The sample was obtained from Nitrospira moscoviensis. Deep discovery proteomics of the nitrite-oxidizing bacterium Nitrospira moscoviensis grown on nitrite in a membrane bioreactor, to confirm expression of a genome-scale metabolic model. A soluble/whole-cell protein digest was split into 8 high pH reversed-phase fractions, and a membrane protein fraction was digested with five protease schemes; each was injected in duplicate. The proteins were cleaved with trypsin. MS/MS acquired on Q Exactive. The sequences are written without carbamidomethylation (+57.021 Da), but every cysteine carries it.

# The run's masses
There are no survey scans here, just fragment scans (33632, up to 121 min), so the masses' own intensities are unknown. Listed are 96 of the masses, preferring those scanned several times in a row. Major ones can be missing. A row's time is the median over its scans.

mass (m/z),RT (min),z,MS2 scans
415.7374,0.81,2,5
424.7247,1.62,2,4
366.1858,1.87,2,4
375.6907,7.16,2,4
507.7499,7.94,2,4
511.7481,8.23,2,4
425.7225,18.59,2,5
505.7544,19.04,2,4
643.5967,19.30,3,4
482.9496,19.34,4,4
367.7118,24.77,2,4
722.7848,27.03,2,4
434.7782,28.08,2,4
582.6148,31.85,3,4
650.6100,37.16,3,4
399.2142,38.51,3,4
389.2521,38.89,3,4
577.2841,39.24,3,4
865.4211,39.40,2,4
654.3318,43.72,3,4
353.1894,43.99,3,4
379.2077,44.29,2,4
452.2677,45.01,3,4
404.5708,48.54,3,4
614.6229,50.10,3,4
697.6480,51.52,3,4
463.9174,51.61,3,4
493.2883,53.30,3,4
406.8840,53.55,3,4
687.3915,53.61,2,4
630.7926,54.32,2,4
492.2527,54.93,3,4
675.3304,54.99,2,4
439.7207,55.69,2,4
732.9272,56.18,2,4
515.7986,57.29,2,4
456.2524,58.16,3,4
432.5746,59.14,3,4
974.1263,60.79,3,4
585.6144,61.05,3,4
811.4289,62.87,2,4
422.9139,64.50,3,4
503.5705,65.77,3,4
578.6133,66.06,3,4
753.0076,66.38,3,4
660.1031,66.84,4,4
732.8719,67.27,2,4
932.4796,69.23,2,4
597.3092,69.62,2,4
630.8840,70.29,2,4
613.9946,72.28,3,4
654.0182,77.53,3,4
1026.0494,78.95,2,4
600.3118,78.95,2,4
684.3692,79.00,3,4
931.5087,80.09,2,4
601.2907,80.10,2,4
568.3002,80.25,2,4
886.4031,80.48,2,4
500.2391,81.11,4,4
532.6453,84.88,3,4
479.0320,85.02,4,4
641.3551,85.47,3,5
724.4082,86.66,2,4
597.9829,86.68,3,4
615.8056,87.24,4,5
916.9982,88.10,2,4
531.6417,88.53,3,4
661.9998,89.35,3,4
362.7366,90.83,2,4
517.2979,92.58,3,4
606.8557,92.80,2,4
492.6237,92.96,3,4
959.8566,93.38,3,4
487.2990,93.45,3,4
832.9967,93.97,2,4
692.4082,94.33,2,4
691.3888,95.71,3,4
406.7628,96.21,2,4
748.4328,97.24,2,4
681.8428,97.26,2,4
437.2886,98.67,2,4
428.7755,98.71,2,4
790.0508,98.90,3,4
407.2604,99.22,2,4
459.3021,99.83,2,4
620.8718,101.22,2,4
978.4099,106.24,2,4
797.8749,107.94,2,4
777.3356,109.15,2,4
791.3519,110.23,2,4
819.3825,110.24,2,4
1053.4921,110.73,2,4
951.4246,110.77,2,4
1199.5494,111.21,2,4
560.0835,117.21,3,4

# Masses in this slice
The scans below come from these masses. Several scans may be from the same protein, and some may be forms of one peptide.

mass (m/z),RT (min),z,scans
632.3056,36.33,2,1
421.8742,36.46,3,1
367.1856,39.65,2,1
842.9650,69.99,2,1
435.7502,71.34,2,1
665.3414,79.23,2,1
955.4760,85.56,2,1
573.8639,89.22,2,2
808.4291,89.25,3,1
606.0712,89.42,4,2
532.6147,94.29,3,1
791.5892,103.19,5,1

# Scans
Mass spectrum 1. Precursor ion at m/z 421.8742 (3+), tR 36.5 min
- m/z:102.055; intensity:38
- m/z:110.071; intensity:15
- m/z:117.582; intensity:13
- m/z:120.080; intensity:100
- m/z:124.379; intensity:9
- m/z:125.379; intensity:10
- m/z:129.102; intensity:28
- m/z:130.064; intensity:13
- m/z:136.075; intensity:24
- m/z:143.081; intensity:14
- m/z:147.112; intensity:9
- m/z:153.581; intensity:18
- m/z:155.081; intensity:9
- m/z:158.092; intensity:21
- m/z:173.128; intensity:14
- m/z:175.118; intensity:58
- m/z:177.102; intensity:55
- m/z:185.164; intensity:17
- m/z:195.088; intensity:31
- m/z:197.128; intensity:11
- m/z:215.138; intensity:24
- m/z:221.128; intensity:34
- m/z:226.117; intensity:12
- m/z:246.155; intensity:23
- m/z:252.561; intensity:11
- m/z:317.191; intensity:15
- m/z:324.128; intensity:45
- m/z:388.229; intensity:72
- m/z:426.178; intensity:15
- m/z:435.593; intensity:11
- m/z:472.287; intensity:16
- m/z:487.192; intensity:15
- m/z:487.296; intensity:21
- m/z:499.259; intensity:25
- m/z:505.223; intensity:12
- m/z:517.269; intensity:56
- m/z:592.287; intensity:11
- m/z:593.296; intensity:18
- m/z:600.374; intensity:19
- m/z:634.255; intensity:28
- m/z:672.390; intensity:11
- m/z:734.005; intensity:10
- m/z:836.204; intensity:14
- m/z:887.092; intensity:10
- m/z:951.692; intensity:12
Matches:
#1 GHEYFIEAAAR: 0.99
What each peak is: y1 (175.12), y2 (246.16), y3 (317.19), y4 (388.23), y5 (517.27), b2 (195.09), b3 (324.13), b4 (487.19), b5 (634.26), y1-NH3 (158.09), y5-H2O (499.26), int(AA) (143.08), immonium E (102.06), immonium H (110.07), immonium F (120.08), immonium Y (136.08)

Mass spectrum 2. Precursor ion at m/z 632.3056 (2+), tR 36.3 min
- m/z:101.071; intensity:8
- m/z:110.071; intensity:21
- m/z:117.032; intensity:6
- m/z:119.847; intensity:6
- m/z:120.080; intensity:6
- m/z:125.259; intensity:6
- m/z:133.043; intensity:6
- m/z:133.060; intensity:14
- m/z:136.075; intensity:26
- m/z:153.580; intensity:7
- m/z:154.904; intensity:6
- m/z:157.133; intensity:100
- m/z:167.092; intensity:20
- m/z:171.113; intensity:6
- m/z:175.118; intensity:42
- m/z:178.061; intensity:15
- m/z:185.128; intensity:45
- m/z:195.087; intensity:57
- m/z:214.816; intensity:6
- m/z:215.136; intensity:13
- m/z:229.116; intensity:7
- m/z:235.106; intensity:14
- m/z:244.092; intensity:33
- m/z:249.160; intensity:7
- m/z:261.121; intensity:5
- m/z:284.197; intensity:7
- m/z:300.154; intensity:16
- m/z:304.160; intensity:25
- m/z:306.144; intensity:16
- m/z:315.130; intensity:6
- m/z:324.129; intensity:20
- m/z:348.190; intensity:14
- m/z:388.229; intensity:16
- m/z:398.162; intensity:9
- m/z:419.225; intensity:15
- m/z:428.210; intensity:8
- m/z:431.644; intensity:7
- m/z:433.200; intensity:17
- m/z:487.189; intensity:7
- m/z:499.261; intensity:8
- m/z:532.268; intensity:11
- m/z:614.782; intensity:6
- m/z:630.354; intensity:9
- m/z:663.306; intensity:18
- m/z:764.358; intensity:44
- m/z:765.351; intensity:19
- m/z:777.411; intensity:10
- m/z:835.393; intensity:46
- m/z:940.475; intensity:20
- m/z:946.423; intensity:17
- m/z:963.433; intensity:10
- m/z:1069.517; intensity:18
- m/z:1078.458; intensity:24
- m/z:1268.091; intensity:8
Same neutral mass as scan 1, at another charge and at about the same time. The peaks in common include scan 1's b2, b3, b4, y1 and y4.
Matches:
#1 GHEYFIEAAAR: 0.95
What each peak is: y1 (175.12), y4 (388.23), y6 (630.35), y8 (940.48), y9 (1069.52), b2 (195.09), b3 (324.13), b4 (487.19), y5-H2O (499.26), a2 (167.09), immonium H (110.07), immonium F (120.08), immonium Y (136.08)
Looks chimeric with: ALDQATMVEER/2 at m/z 631.80, with b2 (185.13), b3 (300.15), y2 (304.16), b4 (428.21), y3 (433.20), y4 (532.27), y5 (663.31), y6 (764.36), y7 (835.39)

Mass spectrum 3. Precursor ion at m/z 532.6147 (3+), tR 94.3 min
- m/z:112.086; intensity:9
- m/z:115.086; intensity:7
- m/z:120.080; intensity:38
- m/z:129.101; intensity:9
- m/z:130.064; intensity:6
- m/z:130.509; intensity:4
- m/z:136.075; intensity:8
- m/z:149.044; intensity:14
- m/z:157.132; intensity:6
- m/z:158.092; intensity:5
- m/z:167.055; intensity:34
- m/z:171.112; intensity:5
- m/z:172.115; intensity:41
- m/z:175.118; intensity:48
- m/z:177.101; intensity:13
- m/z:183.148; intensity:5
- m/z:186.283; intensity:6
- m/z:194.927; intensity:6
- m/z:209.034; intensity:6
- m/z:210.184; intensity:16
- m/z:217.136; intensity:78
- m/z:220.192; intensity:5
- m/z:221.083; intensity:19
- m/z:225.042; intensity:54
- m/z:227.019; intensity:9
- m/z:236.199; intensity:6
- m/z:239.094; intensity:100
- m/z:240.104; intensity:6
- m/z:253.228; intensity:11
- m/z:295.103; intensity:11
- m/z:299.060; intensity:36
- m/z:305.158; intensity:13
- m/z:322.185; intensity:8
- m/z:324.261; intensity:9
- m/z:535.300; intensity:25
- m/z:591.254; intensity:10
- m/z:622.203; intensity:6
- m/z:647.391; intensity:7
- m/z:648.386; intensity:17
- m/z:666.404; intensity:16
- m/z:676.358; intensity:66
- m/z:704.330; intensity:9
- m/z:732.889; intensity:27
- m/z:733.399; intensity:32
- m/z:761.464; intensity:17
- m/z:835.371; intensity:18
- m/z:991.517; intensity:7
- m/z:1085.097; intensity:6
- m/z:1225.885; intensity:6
Matches:
#1 MLGFRDDLLNVFR: 0.99
What each peak is: y1 (175.12), y2 (322.19), y4 (535.30), y5 (648.39), y6 (761.46), y8 (991.52), y11^2 (676.36), y12^2 (732.89), b7 (835.37), y1-NH3 (158.09), y2-NH3 (305.16), a2 (217.14), immonium R-NH3 (112.09), immonium F (120.08)

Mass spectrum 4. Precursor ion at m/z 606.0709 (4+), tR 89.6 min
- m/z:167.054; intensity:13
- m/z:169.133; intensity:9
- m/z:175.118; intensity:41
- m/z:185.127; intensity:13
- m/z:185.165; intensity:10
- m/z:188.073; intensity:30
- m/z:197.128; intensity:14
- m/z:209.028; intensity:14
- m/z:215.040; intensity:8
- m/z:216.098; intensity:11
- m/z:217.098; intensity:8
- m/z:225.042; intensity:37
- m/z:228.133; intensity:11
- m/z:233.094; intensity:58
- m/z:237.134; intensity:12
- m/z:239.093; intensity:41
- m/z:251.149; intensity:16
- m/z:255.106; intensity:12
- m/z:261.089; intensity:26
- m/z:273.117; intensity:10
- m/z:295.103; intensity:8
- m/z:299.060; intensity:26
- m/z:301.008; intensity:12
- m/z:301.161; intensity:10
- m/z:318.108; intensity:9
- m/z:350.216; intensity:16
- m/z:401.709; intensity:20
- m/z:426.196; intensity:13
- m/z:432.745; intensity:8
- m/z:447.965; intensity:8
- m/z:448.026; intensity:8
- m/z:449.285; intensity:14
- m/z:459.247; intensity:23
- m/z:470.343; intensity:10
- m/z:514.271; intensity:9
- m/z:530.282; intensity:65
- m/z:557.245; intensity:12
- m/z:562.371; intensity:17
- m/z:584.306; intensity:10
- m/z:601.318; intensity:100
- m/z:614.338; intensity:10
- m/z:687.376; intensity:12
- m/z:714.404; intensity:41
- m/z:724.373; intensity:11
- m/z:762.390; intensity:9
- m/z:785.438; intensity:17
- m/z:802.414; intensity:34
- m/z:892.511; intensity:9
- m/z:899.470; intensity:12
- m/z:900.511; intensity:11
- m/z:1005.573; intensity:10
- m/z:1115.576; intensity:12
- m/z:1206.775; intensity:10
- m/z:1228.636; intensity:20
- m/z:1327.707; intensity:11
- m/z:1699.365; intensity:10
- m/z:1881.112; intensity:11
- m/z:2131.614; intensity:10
Matches:
#1 MEGSQVLVLHVIDTNALAAFHR: 0.99
What each peak is: y1 (175.12), y3 (459.25), y4 (530.28), y5 (601.32), y5^2 (301.16), y6 (714.40), y7 (785.44), y8 (899.47), y11 (1228.64), y12 (1327.71), b2 (261.09), b3 (318.11), y13-NH3^2 (724.37), a2 (233.09), int(AL) (185.13), int(SQ) (216.10), int(QV) (228.13), int(HV) (237.13), int(LH) (251.15), int(GSQ-H2O) (255.11), int(GSQ) (273.12), int(VLH) (350.22), int(VLHV) (449.29)

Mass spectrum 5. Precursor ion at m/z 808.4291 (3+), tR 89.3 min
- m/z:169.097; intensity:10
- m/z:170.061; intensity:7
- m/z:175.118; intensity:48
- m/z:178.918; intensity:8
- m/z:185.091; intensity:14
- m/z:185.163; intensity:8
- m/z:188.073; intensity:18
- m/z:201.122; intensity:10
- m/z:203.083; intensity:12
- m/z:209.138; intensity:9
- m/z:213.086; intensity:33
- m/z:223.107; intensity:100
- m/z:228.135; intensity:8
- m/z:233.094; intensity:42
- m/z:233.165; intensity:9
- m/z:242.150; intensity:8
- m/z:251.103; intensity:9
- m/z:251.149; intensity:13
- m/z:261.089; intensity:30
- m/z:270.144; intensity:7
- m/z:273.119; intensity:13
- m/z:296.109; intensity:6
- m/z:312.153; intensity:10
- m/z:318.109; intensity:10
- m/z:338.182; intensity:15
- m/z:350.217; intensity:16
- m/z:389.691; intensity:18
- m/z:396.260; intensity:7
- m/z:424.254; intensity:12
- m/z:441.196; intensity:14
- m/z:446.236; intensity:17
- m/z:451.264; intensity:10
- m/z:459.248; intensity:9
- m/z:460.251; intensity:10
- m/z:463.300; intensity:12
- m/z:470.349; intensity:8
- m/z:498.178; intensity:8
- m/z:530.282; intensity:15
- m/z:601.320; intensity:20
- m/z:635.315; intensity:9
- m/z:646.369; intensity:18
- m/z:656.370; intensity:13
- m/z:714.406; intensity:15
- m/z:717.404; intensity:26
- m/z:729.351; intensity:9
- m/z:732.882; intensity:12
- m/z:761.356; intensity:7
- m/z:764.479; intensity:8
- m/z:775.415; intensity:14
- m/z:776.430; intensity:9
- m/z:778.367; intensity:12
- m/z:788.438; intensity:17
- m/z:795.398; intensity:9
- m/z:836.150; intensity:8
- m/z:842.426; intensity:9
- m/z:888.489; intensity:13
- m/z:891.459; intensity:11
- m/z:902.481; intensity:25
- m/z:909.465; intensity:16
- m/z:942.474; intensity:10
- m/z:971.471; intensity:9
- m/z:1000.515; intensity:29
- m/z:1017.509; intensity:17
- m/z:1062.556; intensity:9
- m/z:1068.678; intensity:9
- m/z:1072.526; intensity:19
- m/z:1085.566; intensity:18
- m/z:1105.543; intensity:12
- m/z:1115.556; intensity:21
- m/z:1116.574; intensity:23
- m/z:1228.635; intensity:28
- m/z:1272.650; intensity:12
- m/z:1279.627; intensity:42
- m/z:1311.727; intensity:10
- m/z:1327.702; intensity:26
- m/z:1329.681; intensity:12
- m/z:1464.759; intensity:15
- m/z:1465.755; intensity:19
Matches:
#1 MEGSQVLVLHVIDTNALAAFHR at M+2: 0.99
What each peak is: y1 (175.12), y3 (459.25), y4 (530.28), y5 (601.32), y6 (714.41), y9 (1000.52), y10 (1115.56), y11 (1228.64), y12 (1327.70), y13 (1464.76), y13^2 (732.88), b2 (261.09), b3 (318.11), b17-NH3^2 (902.48), a2 (233.09), int(GSQ) (273.12), int(VLH) (350.22), int(LVLH) (463.30), y13 isotope (1465.76)

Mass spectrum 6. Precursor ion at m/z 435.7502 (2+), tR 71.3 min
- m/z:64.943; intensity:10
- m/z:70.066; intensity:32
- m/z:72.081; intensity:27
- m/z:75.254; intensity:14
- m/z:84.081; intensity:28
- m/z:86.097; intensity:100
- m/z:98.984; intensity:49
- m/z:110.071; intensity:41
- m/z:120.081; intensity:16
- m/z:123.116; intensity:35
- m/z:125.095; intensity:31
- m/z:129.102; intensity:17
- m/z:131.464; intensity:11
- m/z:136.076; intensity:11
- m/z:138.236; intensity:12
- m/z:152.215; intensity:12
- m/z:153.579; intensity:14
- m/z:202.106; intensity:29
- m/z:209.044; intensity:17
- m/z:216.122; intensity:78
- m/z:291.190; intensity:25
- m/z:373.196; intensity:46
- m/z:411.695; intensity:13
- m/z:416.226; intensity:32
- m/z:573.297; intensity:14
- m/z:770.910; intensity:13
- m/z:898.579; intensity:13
Matches: none found

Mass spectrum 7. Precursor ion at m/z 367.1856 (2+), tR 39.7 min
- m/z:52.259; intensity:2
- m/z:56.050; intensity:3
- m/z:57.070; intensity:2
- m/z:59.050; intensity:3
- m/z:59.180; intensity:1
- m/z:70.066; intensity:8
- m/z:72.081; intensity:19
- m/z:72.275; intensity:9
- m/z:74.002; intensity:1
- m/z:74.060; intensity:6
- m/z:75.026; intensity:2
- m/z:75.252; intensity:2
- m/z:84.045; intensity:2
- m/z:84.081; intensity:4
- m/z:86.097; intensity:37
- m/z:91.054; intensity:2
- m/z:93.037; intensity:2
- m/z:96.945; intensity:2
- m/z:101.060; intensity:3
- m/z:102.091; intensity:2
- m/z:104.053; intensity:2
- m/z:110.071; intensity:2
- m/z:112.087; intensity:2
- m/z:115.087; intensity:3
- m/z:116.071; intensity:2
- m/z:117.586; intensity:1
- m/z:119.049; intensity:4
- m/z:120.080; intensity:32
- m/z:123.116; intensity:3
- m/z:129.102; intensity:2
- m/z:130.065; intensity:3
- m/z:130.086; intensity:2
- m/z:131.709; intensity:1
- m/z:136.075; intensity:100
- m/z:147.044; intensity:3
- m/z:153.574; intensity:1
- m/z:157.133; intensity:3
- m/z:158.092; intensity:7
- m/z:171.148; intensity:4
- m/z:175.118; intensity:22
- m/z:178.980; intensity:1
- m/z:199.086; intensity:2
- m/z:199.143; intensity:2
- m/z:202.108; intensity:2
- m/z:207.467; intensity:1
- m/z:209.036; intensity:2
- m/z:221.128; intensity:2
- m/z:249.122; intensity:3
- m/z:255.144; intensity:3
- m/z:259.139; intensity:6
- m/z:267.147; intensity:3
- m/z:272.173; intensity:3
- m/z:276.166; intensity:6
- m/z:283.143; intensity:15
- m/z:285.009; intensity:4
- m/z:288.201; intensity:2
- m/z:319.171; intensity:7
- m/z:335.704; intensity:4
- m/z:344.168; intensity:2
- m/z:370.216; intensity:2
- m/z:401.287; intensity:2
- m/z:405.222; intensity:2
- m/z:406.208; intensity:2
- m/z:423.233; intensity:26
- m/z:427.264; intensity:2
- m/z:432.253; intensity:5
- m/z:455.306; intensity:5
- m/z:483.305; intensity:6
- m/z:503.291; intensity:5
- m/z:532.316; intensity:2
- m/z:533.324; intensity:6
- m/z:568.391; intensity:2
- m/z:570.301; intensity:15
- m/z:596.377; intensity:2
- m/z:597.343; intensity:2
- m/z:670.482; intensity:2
Matches:
#1 (+42.01)-MAGLSGR: 0.90
What each peak is: y1 (175.12), y3 (319.17), y4 (432.25), y1-NH3 (158.09), immonium L/I (86.10), immonium M (104.05), immonium R-NH3 (112.09)

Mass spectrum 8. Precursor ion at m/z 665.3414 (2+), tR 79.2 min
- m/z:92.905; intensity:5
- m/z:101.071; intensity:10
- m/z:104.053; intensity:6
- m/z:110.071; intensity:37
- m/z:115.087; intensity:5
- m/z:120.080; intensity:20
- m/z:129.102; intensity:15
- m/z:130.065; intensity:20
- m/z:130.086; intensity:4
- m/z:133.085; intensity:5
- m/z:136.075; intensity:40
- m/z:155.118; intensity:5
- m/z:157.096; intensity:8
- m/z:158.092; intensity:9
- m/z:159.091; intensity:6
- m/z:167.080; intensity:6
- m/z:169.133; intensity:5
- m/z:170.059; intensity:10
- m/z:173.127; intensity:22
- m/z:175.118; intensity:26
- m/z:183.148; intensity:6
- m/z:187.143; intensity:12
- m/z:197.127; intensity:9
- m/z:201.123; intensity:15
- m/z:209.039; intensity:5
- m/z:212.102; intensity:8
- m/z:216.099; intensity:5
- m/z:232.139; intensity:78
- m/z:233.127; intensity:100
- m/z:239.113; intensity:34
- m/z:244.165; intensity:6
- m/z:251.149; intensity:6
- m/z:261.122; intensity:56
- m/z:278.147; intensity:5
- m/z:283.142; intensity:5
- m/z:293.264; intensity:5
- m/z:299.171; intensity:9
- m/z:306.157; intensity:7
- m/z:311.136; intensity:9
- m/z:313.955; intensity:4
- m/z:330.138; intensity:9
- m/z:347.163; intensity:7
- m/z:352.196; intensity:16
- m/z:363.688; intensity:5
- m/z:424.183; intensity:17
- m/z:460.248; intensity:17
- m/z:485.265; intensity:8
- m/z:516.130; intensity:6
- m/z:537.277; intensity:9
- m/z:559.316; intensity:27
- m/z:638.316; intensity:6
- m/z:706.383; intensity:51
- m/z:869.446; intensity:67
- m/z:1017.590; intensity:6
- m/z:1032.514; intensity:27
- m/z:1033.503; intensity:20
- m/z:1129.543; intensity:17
Matches:
#1 LSPYYFVLDGR: 0.99
What each peak is: y1 (175.12), y2 (232.14), y3 (347.16), y4 (460.25), y5 (559.32), y6 (706.38), y7 (869.45), y8 (1032.51), b2 (201.12), y1-NH3 (158.09), y3-NH3 (330.14), a2 (173.13), int(PY-CO) (233.13), int(PY) (261.12), int(YF-CO) (283.14), int(YF) (311.14), int(PYY) (424.18), immonium F (120.08), immonium Y (136.08)

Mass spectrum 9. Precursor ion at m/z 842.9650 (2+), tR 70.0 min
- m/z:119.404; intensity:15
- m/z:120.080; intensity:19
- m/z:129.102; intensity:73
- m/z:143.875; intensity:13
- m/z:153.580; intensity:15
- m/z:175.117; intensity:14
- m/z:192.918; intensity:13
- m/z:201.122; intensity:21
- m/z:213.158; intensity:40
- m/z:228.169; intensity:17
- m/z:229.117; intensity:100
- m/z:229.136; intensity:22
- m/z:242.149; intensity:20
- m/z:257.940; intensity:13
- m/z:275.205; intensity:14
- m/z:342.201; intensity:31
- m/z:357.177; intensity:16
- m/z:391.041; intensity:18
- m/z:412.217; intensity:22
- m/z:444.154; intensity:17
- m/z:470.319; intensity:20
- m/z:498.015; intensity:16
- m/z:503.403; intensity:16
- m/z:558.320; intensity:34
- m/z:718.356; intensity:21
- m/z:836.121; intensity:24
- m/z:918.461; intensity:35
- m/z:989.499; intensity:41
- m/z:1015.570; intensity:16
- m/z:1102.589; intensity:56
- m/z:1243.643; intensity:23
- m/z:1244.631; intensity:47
Matches:
#1 VELAGILATVCPADKK: 0.99
What each peak is: y2 (275.21), y5 (558.32), y6 (718.36), y8 (918.46), y9 (989.50), y10 (1102.59), b2 (229.12), b3 (342.20), y1-H2O (129.10), a2 (201.12), int(LAG) (242.15), int(PADK) (412.22), int(CPAD) (444.15)

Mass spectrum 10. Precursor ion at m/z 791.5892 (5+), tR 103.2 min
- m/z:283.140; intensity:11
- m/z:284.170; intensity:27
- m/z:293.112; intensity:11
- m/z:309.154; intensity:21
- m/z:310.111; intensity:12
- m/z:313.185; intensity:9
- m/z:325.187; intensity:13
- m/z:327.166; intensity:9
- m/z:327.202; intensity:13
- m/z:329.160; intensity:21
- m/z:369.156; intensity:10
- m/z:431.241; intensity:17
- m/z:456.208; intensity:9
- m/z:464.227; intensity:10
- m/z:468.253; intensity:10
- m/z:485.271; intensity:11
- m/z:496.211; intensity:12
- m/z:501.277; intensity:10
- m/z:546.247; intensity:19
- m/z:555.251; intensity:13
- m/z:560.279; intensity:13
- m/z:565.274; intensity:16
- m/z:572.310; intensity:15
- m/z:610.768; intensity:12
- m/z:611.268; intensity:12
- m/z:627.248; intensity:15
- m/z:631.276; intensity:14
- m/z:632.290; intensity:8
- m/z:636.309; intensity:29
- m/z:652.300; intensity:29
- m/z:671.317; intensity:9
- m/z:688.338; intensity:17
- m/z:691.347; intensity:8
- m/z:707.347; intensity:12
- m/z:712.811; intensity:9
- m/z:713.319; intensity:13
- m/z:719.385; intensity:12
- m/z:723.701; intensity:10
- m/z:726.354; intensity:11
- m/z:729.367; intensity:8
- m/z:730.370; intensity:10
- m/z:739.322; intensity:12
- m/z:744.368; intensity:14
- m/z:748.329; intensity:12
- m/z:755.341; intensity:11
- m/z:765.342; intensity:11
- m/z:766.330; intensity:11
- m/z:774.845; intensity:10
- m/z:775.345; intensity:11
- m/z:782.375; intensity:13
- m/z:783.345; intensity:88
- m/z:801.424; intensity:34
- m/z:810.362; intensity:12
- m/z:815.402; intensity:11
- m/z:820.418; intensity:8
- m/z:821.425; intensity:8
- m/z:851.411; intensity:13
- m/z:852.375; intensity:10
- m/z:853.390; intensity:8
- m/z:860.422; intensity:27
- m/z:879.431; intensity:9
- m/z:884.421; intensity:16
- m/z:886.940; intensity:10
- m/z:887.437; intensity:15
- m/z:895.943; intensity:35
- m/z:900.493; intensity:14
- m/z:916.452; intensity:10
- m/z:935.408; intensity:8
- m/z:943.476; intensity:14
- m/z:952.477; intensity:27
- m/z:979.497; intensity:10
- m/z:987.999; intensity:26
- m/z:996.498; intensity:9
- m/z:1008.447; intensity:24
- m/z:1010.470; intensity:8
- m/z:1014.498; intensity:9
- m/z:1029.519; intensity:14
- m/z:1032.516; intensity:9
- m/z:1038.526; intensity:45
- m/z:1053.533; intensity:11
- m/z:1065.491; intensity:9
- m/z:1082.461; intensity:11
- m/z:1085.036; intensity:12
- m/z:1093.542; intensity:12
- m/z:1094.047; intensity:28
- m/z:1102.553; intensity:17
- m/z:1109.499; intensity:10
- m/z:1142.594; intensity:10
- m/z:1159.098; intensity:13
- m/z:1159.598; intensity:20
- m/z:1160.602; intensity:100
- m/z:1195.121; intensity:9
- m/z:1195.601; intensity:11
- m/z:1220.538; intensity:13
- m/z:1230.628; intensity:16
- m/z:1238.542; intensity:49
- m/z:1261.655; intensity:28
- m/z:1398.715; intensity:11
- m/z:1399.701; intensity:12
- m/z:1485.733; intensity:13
Matches:
#1 GVSVGHDMPQTEWAAALQTALASFSHTPYVLQEFHK: 0.99
What each peak is: y2 (284.17), y3 (431.24), y4 (560.28), y5 (688.34), y6 (801.42), y7 (900.49), y9 (1160.60), y10 (1261.66), y11 (1398.72), y12 (1485.73), y14^2 (860.42), y15^2 (895.94), y16^2 (952.48), y17^2 (988.00), y18^2 (1038.53), y19^2 (1102.55), y20^2 (1159.10), y22^3 (820.42), b7 (652.30), b8 (783.35), b10 (1008.45), b11 (1109.50), b11^2 (555.25), b12 (1238.54), b13^2 (712.81), b14^2 (748.33), y5-NH3 (671.32), y9-H2O (1142.59), y11-NH3^2 (691.35), y14-H2O^2 (851.41), y15-H2O^2 (886.94), y15-NH3^2 (887.44), y16-H2O^2 (943.48), y17-NH3^2 (979.50), y18-H2O^2 (1029.52), y19-H2O^2 (1093.54), y19-NH3^2 (1094.05), b4-H2O (325.19), b8-H2O (765.34), b10-NH3^2 (496.21), b11-H2O^2 (546.25), b12-H2O (1220.54), b12-H2O^2 (610.77), b12-NH3^2 (611.27), b14-H2O^2 (739.32), b15-H2O^2 (774.85), b15-NH3^2 (775.35), b16-H2O^2 (810.36), a8 (755.34), int(PQT-H2O) (309.15), int(GHD) (310.11), int(ALQ) (313.19), int(PQT) (327.17), int(AAAL) (327.20), int(WAA) (329.16), int(PQTE) (456.21), int(PQTEWA) (713.32), int(PYVLQE) (730.37), y20^2 isotope (1159.60)

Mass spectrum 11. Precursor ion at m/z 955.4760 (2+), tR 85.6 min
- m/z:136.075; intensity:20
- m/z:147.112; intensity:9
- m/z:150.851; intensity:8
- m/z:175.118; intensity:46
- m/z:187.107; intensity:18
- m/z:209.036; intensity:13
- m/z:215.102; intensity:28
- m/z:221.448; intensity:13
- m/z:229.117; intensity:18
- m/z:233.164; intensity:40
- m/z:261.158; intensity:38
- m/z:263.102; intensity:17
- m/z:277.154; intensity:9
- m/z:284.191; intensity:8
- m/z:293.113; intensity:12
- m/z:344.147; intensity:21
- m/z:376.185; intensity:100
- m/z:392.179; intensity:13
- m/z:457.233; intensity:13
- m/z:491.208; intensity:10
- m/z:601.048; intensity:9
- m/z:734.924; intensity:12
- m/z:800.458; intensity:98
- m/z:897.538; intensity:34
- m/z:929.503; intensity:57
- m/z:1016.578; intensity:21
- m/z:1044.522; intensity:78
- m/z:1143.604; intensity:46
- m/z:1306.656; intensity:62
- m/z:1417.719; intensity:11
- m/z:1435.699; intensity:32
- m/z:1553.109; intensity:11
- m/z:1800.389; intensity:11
Matches:
#1 LFDVEYVDEPSQSLIR: 0.99
What each peak is: y1 (175.12), y7 (800.46), y8 (929.50), y9 (1044.52), y10 (1143.60), y11 (1306.66), y12 (1435.70), b2 (261.16), b3 (376.19), a2 (233.16), int(DV-CO) (187.11), int(DV) (215.10), int(VE) (229.12), int(FD) (263.10), int(EY) (293.11), int(VEY) (392.18), int(FDVE) (491.21), immonium Y (136.08)

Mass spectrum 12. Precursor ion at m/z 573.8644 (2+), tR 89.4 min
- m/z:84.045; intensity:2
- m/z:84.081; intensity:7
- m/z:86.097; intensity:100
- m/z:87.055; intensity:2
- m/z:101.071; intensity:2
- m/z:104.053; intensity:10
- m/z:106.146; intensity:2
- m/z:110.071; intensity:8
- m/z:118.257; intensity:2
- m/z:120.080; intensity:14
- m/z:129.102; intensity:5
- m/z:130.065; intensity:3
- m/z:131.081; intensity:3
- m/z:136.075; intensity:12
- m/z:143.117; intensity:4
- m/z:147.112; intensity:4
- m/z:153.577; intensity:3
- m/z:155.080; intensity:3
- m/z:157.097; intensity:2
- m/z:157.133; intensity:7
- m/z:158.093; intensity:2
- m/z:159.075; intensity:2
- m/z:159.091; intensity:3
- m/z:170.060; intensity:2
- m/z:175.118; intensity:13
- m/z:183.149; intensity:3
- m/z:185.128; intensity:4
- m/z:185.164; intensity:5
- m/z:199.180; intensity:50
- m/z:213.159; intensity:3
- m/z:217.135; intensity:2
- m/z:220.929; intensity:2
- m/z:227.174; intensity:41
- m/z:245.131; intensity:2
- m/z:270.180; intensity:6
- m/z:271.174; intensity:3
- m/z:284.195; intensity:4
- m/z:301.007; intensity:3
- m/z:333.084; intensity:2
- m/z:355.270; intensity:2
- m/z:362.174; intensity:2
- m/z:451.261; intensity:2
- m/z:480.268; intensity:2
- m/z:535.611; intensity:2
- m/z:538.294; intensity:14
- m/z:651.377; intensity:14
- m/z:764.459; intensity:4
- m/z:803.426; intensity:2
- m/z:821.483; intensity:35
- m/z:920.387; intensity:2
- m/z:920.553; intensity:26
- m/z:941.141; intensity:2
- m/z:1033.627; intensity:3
Matches:
#1 LLVGLISYLR: 0.99
What each peak is: y1 (175.12), y3 (451.26), y4 (538.29), y5 (651.38), y6 (764.46), y7 (821.48), y8 (920.55), y9 (1033.63), b2 (227.17), y1-NH3 (158.09), y2-NH3 (271.17), a2 (199.18), int(VG-CO) (129.10), int(VG) (157.10), int(LV-CO) (185.16), int(LV) (213.16), int(LVG) (270.18), int(GLI) (284.20), immonium L/I (86.10), immonium Y (136.08)

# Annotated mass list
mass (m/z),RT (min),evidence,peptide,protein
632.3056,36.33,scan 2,GHEYFIEAAAR,Putative Phosphatidylinositol alpha-mannosyltransferase (A0A0K2GH39)
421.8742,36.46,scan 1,GHEYFIEAAAR,Putative Phosphatidylinositol alpha-mannosyltransferase (A0A0K2GH39)
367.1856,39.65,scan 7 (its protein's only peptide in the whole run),(+42.01)-MAGLSGR,Cytochrome c-type biogenesis protein H Ig-like domain-containing protein (A0A0K2GBB5) (rests on one peptide)
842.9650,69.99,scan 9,VELAGILATVCPADKK,Glutathionylspermidine synthase pre-ATP-grasp-like domain-containing protein (A0A0K2GHR0)
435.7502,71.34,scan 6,no label,-
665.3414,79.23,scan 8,LSPYYFVLDGR,Glutathionylspermidine synthase pre-ATP-grasp-like domain-containing protein (A0A0K2GHR0)
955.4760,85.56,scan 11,LFDVEYVDEPSQSLIR,Glutathionylspermidine synthase pre-ATP-grasp-like domain-containing protein (A0A0K2GHR0)
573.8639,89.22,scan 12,LLVGLISYLR,Putative Phosphatidylinositol alpha-mannosyltransferase (A0A0K2GH39)
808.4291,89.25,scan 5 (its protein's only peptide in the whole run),MEGSQVLVLHVIDTNALAAFHR at M+2,Putative Universal stress protein (A0A0K2GH90) (rests on one peptide)
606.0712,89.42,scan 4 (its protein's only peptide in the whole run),MEGSQVLVLHVIDTNALAAFHR,Putative Universal stress protein (A0A0K2GH90) (rests on one peptide)
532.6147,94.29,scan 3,MLGFRDDLLNVFR,Putative Phosphatidylinositol alpha-mannosyltransferase (A0A0K2GH39)
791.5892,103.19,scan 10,GVSVGHDMPQTEWAAALQTALASFSHTPYVLQEFHK,Glutathionylspermidine synthase pre-ATP-grasp-like domain-containing protein (A0A0K2GHR0)

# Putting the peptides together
- Scans 1, 2, 3 and 12: 3 peptides of Putative Phosphatidylinositol alpha-mannosyltransferase (NITMOv2_3525, A0A0K2GH39). These scans cover residues 189-198, 202-212 and 249-261 of its 371 residues.
- Scans 8, 9, 10 and 11: 4 peptides of Glutathionylspermidine synthase pre-ATP-grasp-like domain-containing protein (NITMOv2_4077, A0A0K2GHR0). These scans cover residues 387-422, 425-440 and 447-473 of its 491 residues.